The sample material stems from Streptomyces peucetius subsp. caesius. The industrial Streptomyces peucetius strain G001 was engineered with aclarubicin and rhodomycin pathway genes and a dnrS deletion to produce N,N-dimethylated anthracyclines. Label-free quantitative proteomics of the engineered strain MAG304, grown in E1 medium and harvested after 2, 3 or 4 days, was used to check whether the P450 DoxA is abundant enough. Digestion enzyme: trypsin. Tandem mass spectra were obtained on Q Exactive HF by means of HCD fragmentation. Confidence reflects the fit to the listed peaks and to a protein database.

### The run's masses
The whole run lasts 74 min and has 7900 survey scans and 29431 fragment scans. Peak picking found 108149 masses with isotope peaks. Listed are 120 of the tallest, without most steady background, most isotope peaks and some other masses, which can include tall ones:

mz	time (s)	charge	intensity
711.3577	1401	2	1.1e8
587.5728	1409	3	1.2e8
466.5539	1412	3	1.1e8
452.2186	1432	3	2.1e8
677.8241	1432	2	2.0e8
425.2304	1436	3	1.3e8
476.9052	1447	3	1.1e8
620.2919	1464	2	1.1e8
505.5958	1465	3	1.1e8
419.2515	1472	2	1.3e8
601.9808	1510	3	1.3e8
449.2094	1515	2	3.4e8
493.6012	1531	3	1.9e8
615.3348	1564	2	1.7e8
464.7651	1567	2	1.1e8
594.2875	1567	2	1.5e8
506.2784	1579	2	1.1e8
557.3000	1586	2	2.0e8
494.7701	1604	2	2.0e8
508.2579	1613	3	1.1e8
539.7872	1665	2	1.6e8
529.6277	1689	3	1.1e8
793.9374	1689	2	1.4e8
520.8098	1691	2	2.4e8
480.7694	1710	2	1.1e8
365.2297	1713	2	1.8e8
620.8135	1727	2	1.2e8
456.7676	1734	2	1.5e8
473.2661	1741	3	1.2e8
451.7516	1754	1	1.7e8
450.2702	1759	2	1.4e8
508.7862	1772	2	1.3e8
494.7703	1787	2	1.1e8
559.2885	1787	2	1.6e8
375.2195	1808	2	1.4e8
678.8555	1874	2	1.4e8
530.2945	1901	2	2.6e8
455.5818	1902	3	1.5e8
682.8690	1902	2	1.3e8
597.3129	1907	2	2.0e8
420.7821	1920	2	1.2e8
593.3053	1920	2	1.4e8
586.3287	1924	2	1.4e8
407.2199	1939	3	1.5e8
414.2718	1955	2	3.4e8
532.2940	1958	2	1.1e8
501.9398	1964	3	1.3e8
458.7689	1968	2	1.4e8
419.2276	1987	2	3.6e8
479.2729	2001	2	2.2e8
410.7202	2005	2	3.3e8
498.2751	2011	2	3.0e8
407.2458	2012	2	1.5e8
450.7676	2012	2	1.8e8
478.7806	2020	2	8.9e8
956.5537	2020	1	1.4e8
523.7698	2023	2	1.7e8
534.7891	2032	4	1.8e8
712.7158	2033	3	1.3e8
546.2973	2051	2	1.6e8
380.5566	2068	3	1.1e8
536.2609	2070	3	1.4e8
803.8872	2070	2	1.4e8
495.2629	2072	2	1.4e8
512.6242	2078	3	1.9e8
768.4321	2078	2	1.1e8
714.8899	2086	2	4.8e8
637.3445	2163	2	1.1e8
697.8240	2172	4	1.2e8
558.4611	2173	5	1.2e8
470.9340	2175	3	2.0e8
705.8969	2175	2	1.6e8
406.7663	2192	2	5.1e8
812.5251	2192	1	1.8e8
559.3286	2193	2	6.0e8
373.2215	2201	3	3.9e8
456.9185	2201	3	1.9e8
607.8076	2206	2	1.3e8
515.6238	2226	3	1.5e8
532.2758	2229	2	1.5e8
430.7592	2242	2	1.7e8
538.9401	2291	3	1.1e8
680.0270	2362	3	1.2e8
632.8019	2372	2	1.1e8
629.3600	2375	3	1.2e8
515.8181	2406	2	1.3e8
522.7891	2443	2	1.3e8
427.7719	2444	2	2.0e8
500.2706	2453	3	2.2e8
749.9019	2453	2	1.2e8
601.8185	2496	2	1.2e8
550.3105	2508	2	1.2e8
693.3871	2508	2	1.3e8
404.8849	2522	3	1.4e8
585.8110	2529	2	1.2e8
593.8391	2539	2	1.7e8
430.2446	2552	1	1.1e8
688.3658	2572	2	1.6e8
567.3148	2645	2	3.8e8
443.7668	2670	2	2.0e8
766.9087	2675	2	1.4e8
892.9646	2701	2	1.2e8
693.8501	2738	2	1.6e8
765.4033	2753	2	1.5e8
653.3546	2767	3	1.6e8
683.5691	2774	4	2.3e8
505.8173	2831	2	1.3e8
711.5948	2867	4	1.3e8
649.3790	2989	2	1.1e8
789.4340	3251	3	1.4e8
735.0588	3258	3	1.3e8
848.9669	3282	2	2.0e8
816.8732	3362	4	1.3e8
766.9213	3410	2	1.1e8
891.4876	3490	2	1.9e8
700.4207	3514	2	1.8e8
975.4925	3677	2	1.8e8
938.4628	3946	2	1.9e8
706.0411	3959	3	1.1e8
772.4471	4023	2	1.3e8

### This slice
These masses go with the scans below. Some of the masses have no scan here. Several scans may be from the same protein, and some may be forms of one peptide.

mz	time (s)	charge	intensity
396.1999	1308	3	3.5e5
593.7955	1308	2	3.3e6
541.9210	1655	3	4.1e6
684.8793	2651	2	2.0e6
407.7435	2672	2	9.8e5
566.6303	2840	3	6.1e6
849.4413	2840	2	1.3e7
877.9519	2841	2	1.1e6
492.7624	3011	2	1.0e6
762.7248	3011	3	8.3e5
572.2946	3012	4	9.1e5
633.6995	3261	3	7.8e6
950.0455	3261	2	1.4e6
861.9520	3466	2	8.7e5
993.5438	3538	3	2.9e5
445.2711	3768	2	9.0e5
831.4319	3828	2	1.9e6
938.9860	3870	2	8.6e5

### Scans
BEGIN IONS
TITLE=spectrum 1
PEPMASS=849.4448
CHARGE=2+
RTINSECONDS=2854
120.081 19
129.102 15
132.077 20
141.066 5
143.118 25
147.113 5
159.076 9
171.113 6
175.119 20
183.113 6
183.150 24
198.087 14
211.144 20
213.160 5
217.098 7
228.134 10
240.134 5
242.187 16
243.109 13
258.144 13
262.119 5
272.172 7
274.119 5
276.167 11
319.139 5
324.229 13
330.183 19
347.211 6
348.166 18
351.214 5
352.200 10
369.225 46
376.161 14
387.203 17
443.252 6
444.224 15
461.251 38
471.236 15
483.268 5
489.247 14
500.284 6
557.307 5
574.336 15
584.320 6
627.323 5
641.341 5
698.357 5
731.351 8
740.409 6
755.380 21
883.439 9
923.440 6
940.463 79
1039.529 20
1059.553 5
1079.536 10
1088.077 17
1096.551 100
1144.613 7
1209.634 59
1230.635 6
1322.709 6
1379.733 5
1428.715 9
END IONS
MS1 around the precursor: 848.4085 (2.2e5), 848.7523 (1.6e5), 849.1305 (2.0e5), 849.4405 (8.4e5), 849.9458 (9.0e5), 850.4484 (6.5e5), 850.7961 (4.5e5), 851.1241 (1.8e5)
Peak identities:
175.119 → y1 +R
272.172 → y2 +P
369.225 → y3 +P
483.268 → y4 +N
698.357 → y6 +SQ
755.380 → y7 +G
883.439 → y8 +Q
940.463 → y9 +G
1039.529 → y10 +V
1096.551 → y11 +G
1209.634 → y12 +L
1322.709 → y13 +I
1379.733 → y14 +G
262.119 → b3 +GGF
319.139 → b4 +G
376.161 → b5 +G
489.247 → b6 +I
351.214 → y3-18
352.200 → y3-17
923.440 → y9-17
471.236 → b6-18
584.320 → b7-18
641.341 → b8-18
740.409 → b9-18
348.166 → a5
461.251 → a6
143.118 → internal-GI-28
171.113 → internal-GI
228.134 → internal-GGI
243.109 → internal-QN
120.081 → F immonium
Sequences that fit:
  GGFGGILGVGQGSQNPPR (confident, 99%)

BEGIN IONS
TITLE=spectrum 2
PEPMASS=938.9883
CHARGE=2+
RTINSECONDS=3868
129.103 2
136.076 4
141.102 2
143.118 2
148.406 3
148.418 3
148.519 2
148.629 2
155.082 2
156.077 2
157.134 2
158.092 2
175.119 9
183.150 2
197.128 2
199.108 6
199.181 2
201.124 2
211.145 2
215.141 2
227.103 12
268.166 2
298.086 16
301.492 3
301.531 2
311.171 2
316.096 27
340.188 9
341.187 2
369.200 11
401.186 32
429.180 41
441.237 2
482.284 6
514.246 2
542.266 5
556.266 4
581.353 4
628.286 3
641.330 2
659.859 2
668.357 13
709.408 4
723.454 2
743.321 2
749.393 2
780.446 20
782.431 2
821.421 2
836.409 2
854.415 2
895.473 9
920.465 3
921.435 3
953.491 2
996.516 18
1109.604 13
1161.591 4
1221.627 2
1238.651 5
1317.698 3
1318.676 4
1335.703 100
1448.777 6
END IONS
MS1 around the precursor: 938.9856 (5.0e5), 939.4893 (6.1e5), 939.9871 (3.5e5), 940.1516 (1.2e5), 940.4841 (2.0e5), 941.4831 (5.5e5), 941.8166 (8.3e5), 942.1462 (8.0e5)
Peak identities:
175.119 → y1 +R
369.200 → y3 +GH
482.284 → y4 +I
581.353 → y5 +V
709.408 → y6 +Q
780.446 → y7 +A
895.473 → y8 +D
996.516 → y9 +T
1109.604 → y10 +L
1238.651 → y11 +E
1335.703 → y12 +P
668.357 → y12(2+)
1448.777 → y13 +L
316.096 → b3 +C(pyrocam)TA
429.180 → b4 +L
542.266 → b5 +L
158.092 → y1-17
1221.627 → y11-17
1317.698 → y12-18
1318.676 → y12-17
298.086 → b3-18
401.186 → a4
183.150 → internal-LP-28
197.128 → internal-LT-18
199.108 → internal-PE-28
211.145 → internal-LP
215.141 → internal-LT
227.103 → internal-PE
340.188 → internal-LPE
441.237 → internal-PELT
556.266 → internal-PELTD
Sequences that fit:
  C(pyrocam)TALLPELTDAQVIGHR (likely, 70%)

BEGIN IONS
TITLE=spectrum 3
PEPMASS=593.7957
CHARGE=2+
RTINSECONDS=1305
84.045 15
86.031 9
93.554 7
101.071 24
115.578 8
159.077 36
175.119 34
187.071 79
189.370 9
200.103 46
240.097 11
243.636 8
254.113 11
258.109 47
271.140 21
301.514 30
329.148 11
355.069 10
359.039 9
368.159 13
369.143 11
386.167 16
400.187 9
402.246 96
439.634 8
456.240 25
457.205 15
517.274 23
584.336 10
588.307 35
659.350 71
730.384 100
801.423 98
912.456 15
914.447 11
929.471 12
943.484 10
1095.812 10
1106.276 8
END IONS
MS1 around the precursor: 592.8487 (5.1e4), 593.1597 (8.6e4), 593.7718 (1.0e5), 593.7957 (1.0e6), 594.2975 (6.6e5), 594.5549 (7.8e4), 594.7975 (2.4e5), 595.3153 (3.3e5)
Peak identities:
175.119 → y1 +R
402.246 → y4 +GAV
517.274 → y5 +D
588.307 → y6 +A
659.350 → y7 +A
730.384 → y8 +A
801.423 → y9 +A
187.071 → b2 +DA
258.109 → b3 +A
386.167 → b4 +Q
457.205 → b5 +A
912.456 → y10-17
456.240 → y10-18(2+)
240.097 → b3-18
368.159 → b4-18
369.143 → b4-17
159.077 → a2
200.103 → internal-AQ
271.140 → internal-AAQ
329.148 → internal-AAAD
84.045 → Q-17 immonium
101.071 → Q immonium
Sequences that fit:
  DAAQAAAADGAVR (confident, 99%)

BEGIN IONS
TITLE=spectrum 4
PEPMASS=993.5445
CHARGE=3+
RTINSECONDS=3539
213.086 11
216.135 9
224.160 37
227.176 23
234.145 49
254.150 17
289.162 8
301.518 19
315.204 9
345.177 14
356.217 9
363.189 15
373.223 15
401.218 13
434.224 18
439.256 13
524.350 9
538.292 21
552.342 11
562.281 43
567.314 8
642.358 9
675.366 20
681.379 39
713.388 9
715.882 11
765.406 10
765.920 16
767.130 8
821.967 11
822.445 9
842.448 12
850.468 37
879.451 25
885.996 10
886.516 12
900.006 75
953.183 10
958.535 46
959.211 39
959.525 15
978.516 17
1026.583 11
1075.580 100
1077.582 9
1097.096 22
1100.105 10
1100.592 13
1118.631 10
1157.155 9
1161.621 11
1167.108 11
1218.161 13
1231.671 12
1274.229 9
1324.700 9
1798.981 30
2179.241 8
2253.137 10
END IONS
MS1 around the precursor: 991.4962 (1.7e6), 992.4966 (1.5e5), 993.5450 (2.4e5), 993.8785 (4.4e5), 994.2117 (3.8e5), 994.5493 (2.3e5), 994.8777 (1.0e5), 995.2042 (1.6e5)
Peak identities: none
Sequences that fit: unassigned

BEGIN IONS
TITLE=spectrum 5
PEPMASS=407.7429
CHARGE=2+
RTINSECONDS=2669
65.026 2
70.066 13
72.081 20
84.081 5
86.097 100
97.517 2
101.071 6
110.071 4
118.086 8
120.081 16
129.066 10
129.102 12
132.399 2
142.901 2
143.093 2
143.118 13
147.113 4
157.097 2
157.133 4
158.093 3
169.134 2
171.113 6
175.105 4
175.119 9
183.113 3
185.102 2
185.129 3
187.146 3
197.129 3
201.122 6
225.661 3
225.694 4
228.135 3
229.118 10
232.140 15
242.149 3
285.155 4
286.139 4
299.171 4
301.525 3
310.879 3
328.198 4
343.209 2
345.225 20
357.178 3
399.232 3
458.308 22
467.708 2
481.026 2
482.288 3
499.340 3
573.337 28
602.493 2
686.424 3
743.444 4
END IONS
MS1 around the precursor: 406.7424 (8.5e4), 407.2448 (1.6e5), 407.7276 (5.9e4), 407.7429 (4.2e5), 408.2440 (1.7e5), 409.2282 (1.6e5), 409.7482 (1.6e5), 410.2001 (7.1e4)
Peak identities:
175.119 → y1 +R
345.225 → y3 +AV
458.308 → y4 +I
573.337 → y5 +D
686.424 → y6 +L
743.444 → y7 +G
129.066 → b2 +AG
242.149 → b3 +L
357.178 → b4 +D
158.093 → y1-17
328.198 → y3-17
101.071 → a2
399.232 → parent-17(2+)
143.118 → internal-GL-28
157.133 → internal-IA-28
171.113 → internal-GL
185.129 → internal-IA
201.122 → internal-LD-28
229.118 → internal-LD
286.139 → internal-GLD
72.081 → V immonium
86.097 → L/I immonium
Sequences that fit:
  AGLDIAVR (confident, 98%)

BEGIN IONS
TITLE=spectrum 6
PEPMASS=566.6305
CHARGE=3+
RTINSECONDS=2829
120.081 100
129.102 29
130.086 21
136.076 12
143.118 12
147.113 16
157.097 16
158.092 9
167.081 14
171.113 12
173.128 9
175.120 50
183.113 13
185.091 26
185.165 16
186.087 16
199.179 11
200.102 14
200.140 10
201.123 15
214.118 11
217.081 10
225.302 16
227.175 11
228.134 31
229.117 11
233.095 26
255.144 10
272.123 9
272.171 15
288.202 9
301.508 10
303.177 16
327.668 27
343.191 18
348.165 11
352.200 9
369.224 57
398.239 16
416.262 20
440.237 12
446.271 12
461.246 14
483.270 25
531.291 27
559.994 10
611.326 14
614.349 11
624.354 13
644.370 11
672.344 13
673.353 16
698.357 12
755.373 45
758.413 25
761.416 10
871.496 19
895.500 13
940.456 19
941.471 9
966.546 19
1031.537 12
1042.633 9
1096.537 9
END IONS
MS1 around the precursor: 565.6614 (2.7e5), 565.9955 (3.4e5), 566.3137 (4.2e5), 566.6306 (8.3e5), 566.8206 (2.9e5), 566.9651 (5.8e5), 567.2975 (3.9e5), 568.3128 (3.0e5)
Same neutral mass as scan 1, in a different charge state and at about the same time. Recurring here: that scan's y1, y2, y3, y4, y6, y7, y9 and y11.
Peak identities:
175.120 → y1 +R
272.171 → y2 +P
369.224 → y3 +P
483.270 → y4 +N
611.326 → y5 +Q
698.357 → y6 +S
755.373 → y7 +G
940.456 → y9 +GQ
1096.537 → y11 +GV
758.413 → b9
158.092 → y1-17
255.144 → y2-17
352.200 → y3-17
214.118 → internal-GVG
228.134 → internal-GGI
120.081 → F immonium
Sequences that fit:
  GGFGGILGVGQGSQNPPR (confident, 99%)

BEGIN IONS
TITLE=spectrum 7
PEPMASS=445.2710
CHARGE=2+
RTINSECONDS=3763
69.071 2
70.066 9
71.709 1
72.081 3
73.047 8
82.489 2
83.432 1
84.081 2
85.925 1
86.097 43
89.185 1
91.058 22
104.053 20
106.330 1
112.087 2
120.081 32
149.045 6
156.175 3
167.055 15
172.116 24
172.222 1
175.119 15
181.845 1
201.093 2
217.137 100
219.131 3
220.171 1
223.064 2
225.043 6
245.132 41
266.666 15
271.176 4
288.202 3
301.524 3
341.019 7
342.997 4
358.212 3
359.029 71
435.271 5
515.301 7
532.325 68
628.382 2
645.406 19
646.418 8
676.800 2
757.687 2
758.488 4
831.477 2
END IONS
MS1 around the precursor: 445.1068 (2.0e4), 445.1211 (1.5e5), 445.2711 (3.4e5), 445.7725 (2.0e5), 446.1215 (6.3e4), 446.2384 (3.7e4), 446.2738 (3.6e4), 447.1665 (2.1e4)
Peak identities:
175.119 → y1 +R
288.202 → y2 +L
645.406 → y5 +KQT
758.488 → y6 +L
245.132 → b2 +ML
358.212 → b6(2+)
271.176 → y2-17
628.382 → y5-17
217.137 → a2
84.081 → K-17 immonium
86.097 → L/I immonium
104.053 → M immonium
112.087 → R-17 immonium
Sequences that fit:
  MLKQTLR (unlikely, 30%)
Source protein: Uncharacterized protein (OGH68_32040, A0ABY6IF40), if the peptide is right

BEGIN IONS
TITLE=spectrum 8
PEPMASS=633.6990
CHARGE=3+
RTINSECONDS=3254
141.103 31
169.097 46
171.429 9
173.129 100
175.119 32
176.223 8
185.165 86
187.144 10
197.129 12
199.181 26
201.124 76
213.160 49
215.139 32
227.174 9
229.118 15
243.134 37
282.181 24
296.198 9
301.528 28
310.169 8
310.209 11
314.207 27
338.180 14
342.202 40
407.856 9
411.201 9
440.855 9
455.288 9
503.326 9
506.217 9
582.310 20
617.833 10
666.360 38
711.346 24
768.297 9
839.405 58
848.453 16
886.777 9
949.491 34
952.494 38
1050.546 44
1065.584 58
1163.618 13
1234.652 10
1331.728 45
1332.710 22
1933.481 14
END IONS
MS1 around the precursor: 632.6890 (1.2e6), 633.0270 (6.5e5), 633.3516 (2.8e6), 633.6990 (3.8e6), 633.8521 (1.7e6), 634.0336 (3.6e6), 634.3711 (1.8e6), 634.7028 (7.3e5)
Peak identities:
175.119 → y1 +R
503.326 → y4 +TVK
848.453 → y7 +SEE
949.491 → y8 +T
1050.546 → y9 +T
1163.618 → y10 +L
582.310 → y10(2+)
1234.652 → y11 +A
617.833 → y11(2+)
1331.728 → y12 +P
666.360 → y12(2+)
213.160 → b2 +LV
342.202 → b3 +E
455.288 → b4 +L
185.165 → a2
314.207 → a3
282.181 → internal-IPA
Sequences that fit:
  LVELIPALTTSEETVKR (confident, 99%)

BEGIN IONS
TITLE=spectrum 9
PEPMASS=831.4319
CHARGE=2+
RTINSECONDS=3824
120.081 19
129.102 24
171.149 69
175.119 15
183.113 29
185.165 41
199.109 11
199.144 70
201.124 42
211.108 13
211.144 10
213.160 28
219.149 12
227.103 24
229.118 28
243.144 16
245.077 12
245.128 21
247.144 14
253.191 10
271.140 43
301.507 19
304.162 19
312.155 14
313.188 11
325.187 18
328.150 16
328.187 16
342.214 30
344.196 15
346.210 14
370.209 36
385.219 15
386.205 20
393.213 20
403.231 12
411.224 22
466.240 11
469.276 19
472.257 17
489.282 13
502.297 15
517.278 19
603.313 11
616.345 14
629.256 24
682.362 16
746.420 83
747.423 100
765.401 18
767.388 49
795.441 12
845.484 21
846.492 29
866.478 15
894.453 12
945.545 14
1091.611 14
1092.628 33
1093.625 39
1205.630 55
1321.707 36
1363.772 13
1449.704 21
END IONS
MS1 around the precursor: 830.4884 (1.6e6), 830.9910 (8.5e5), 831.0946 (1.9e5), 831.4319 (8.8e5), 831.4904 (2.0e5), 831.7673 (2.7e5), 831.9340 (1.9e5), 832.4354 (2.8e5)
Peak identities:
175.119 → y1 +R
466.240 → y4 +AGY
765.401 → y6 +WL
894.453 → y7 +E
1205.630 → y10 +PTL
603.313 → y10(2+)
1449.704 → y12 +DE
213.160 → b2 +IV
328.187 → b3 +D
185.165 → a2
Sequences that fit:
  IVDEPTLEWLAGYR (probable, 90%)
Source protein: Nicotinate phosphoribosyltransferase (OGH68_13230, A0ABY6I676)
Likely also present: VVVGGGVFVVPFVQQK [z=2] - b2 199.144, y3 403.231, b6 469.276, y4 502.297, y6 746.420, y7 845.484

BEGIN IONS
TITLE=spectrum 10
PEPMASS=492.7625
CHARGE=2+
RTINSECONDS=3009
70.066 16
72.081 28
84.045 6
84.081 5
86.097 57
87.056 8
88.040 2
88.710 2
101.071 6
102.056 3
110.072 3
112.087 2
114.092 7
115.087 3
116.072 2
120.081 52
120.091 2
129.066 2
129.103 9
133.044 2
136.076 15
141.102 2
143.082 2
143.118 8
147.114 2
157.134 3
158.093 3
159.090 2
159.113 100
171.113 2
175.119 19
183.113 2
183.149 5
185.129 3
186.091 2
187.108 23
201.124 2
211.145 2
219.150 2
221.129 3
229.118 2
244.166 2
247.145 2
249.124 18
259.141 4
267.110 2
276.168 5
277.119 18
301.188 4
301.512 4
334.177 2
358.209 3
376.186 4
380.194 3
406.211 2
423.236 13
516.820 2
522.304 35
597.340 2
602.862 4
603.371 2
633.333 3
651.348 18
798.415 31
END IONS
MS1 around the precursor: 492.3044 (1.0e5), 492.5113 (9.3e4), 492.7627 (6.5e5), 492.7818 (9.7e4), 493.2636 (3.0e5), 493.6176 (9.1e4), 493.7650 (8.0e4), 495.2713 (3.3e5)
Peak identities:
175.119 → y1 +R
276.168 → y2 +T
423.236 → y3 +F
522.304 → y4 +V
651.348 → y5 +E
798.415 → y6 +F
187.108 → b2 +SV
334.177 → b3 +F
158.093 → y1-17
259.141 → y2-17
406.211 → y3-17
633.333 → y5-18
159.113 → a2
201.124 → internal-EV-28
219.150 → internal-VF-28
221.129 → internal-FT-28
229.118 → internal-EV
247.145 → internal-VF
249.124 → internal-FT
277.119 → internal-FE
376.186 → internal-VFE
72.081 → V immonium
84.045 → E-18 immonium
102.056 → E immonium
112.087 → R-17 immonium
120.081 → F immonium
Sequences that fit:
  SVFEVFTR (confident, 99%)
Source protein: Nicotinate phosphoribosyltransferase (OGH68_13230, A0ABY6I676)

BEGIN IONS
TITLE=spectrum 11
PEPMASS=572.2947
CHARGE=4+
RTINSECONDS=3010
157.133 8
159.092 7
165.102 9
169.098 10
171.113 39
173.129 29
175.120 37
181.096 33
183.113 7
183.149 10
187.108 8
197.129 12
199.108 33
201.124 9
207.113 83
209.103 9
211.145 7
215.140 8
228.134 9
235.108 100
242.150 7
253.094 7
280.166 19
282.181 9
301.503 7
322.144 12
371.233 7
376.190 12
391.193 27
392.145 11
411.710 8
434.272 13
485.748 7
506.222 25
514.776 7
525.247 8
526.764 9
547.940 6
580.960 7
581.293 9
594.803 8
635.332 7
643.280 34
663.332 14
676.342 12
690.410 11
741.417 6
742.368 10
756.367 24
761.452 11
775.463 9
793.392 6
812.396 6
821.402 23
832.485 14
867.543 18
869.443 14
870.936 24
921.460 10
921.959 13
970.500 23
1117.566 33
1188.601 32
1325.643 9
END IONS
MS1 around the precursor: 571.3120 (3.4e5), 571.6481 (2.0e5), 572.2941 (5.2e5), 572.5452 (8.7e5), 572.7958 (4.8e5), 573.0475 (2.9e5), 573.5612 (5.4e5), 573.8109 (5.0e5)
Peak identities:
175.120 → y1 +R
391.193 → y3 +SE
506.222 → y4 +D
643.280 → y5 +H
322.144 → y5(2+)
756.367 → y6 +L
869.443 → y7 +L
970.500 → y8 +T
485.748 → y8(2+)
1117.566 → y9 +F
1188.601 → y10 +A
594.803 → y10(2+)
1325.643 → y11 +H
663.332 → y11(2+)
742.368 → y13(2+) +SA
821.402 → y15(2+) +GT
547.940 → y15(3+)
870.936 → y16(2+) +V
580.960 → y16(3+)
921.460 → y17(2+) +T
235.108 → b2 +YA
812.396 → y15-18(2+)
207.113 → a2
171.113 → internal-PT-28
173.129 → internal-TV-28
181.096 → internal-PT-18
183.113 → internal-TV-18
183.149 → internal-IP-28
197.129 → internal-TL-18
199.108 → internal-PT
201.124 → internal-TV
209.103 → internal-AH
211.145 → internal-IP
215.140 → internal-TL
253.094 → internal-HD
282.181 → internal-AIP
581.293 → y16(3+)+i
921.959 → y17(2+)+i
Sequences that fit:
  YAIPTVGTSAHAFTLLHDSER (confident, 99%)
Source protein: Nicotinate phosphoribosyltransferase (OGH68_13230, A0ABY6I676)

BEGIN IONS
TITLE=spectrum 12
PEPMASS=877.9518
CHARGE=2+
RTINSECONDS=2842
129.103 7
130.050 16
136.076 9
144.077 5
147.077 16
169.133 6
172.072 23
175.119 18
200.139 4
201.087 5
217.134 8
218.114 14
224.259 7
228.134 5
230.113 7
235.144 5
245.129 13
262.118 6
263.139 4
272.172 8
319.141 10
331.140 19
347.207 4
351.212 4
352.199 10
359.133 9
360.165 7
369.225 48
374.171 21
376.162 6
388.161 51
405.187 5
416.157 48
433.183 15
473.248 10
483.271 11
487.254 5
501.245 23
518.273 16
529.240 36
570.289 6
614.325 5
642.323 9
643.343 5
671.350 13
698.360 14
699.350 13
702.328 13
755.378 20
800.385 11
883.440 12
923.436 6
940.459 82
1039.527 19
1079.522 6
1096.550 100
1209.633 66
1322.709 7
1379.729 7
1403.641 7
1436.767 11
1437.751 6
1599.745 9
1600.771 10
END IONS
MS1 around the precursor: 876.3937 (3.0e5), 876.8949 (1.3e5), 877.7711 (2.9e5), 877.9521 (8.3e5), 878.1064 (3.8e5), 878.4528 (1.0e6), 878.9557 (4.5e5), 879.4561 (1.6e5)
Peak identities:
175.119 → y1 +R
272.172 → y2 +P
369.225 → y3 +P
483.271 → y4 +N
698.360 → y6 +SQ
755.378 → y7 +G
883.440 → y8 +Q
940.459 → y9 +G
1039.527 → y10 +V
1096.550 → y11 +G
1209.633 → y12 +L
1322.709 → y13 +I
1379.729 → y14 +G
1436.767 → y15 +G
172.072 → b2 +(cam)-GG
319.141 → b3 +F
376.162 → b4 +G
433.183 → b5 +G
351.212 → y3-18
352.199 → y3-17
923.436 → y9-17
1079.522 → y11-17
144.077 → a2
405.187 → a5
228.134 → internal-GGI
262.118 → internal-GFG
Sequences that fit:
  (cam)-GGFGGILGVGQGSQNPPR (possible, 45%)

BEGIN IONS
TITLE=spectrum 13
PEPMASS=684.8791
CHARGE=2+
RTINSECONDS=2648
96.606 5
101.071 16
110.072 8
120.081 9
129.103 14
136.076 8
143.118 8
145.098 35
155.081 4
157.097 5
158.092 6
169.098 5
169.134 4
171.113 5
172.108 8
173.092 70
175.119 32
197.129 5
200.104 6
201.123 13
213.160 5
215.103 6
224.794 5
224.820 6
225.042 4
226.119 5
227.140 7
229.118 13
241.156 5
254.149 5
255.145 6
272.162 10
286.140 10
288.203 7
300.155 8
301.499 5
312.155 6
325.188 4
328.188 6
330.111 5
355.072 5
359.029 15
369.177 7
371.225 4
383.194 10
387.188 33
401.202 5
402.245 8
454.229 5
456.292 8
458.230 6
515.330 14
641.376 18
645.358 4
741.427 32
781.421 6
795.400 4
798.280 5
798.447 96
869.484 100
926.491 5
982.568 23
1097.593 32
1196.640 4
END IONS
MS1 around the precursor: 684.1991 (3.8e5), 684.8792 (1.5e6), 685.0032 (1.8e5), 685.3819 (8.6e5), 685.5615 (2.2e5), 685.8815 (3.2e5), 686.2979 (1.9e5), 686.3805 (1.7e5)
Peak identities:
175.119 → y1 +R
402.245 → y4 +GAV
515.330 → y5 +L
741.427 → y7 +PE
798.447 → y8 +G
869.484 → y9 +A
982.568 → y10 +I
1097.593 → y11 +D
173.092 → b2 +TA
272.162 → b3 +V
387.188 → b4 +D
158.092 → y1-17
781.421 → y8-17
155.081 → b2-18
254.149 → b3-18
369.177 → b4-18
145.098 → a2
143.118 → internal-AV-28
171.113 → internal-AV
201.123 → internal-DI-28
215.103 → internal-VD
226.119 → internal-AGP
229.118 → internal-DI
286.140 → internal-AVD
300.155 → internal-DIA
328.188 → internal-VDI
Sequences that fit:
  TAVDIAGPELGAVR (confident, 99%)
Source protein: Nicotinate phosphoribosyltransferase (OGH68_13230, A0ABY6I676)

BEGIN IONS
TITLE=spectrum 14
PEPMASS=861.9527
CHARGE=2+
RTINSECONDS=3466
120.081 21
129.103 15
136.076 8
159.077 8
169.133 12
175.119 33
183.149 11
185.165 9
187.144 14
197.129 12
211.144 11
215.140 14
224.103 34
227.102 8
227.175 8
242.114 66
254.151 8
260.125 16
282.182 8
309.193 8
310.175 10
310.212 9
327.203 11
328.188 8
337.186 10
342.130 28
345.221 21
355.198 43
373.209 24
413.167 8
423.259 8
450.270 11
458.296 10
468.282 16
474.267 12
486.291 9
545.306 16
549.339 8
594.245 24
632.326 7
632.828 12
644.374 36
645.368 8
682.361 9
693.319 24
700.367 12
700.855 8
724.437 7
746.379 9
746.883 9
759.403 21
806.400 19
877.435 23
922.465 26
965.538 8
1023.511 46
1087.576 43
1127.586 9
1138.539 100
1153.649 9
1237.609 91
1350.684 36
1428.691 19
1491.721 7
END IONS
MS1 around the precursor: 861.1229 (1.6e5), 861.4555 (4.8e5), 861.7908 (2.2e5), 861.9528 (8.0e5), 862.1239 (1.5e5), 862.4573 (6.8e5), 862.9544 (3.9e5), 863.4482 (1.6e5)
Peak identities:
175.119 → y1 +R
474.267 → y4 +EAV
545.306 → y5 +A
644.374 → y6 +V
759.403 → y7 +D
922.465 → y8 +Y
1023.511 → y9 +T
1138.539 → y10 +D
1237.609 → y11 +V
1350.684 → y12 +L
159.077 → b2 +GT
260.125 → b3 +T
373.209 → b4 +L
486.291 → b5 +L
242.114 → b3-18
355.198 → b4-18
468.282 → b5-18
458.296 → a5
187.144 → internal-TL-28
197.129 → internal-TL-18
215.140 → internal-TL
227.175 → internal-LL
328.188 → internal-LVD
136.076 → Y immonium
Sequences that fit:
  GTTLLVDTYDVAEAVR (confident, 99%)
Source protein: Nicotinate phosphoribosyltransferase (OGH68_13230, A0ABY6I676)

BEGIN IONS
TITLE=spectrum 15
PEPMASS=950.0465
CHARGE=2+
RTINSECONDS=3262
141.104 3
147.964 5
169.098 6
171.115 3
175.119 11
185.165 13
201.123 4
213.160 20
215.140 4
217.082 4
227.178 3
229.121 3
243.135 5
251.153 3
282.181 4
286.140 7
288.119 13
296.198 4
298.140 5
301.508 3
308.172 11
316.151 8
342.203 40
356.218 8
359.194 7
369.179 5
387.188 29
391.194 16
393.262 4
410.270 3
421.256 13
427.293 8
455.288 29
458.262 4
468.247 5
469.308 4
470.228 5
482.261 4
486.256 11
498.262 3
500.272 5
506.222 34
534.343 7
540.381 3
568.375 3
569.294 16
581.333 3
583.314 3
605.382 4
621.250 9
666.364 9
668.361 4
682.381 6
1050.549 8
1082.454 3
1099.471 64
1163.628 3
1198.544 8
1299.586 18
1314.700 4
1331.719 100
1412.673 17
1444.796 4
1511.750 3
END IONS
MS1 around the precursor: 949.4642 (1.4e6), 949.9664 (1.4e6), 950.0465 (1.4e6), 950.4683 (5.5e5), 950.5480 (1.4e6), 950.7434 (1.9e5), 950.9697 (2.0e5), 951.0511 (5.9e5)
The same neutral mass as scan 8, in a different charge state and at about the same time. The peaks in common include that scan's b2, b3, b4, y1, y9, y10, y12 and y12(2+).
Peak identities:
175.119 → y1 +R
1050.549 → y9
1163.628 → y10 +L
1331.719 → y12 +PA
666.364 → y12(2+)
1444.796 → y13 +I
213.160 → b2 +LV
342.203 → b3 +E
455.288 → b4 +L
568.375 → b5 +I
1314.700 → y12-17
185.165 → a2
427.293 → a4
282.181 → internal-IPA
356.218 → internal-ELI
458.262 → internal-ETVK
Sequences that fit:
  LVELIPALTTSEETVKR (probable, 90%)

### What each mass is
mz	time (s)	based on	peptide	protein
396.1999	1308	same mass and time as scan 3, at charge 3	DAAQAAAADGAVR	-
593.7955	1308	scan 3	DAAQAAAADGAVR	-
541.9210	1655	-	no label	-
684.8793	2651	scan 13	TAVDIAGPELGAVR	Nicotinate phosphoribosyltransferase (A0ABY6I676)
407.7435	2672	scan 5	AGLDIAVR	-
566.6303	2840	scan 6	GGFGGILGVGQGSQNPPR	-
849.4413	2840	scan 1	GGFGGILGVGQGSQNPPR	-
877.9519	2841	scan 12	(cam)-GGFGGILGVGQGSQNPPR (only a guess)	-
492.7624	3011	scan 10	SVFEVFTR	Nicotinate phosphoribosyltransferase (A0ABY6I676)
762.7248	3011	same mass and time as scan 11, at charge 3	YAIPTVGTSAHAFTLLHDSER	Nicotinate phosphoribosyltransferase (A0ABY6I676)
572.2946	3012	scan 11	YAIPTVGTSAHAFTLLHDSER	Nicotinate phosphoribosyltransferase (A0ABY6I676)
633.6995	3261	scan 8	LVELIPALTTSEETVKR	-
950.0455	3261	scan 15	LVELIPALTTSEETVKR	-
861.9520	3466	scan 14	GTTLLVDTYDVAEAVR	Nicotinate phosphoribosyltransferase (A0ABY6I676)
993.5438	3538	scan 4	no label	-
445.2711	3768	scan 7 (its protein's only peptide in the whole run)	MLKQTLR (only a guess)	Uncharacterized protein (A0ABY6IF40), if the peptide is right (rests on one peptide)
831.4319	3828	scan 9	IVDEPTLEWLAGYR	Nicotinate phosphoribosyltransferase (A0ABY6I676)
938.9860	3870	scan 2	C(pyrocam)TALLPELTDAQVIGHR (uncertain)	-

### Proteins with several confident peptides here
- Scans 9, 10, 11, 13 and 14: 5 peptides of Nicotinate phosphoribosyltransferase (OGH68_13230, A0ABY6I676). These scans cover residues 40-47, 86-99, 199-219 and 232-261 of its 442 residues.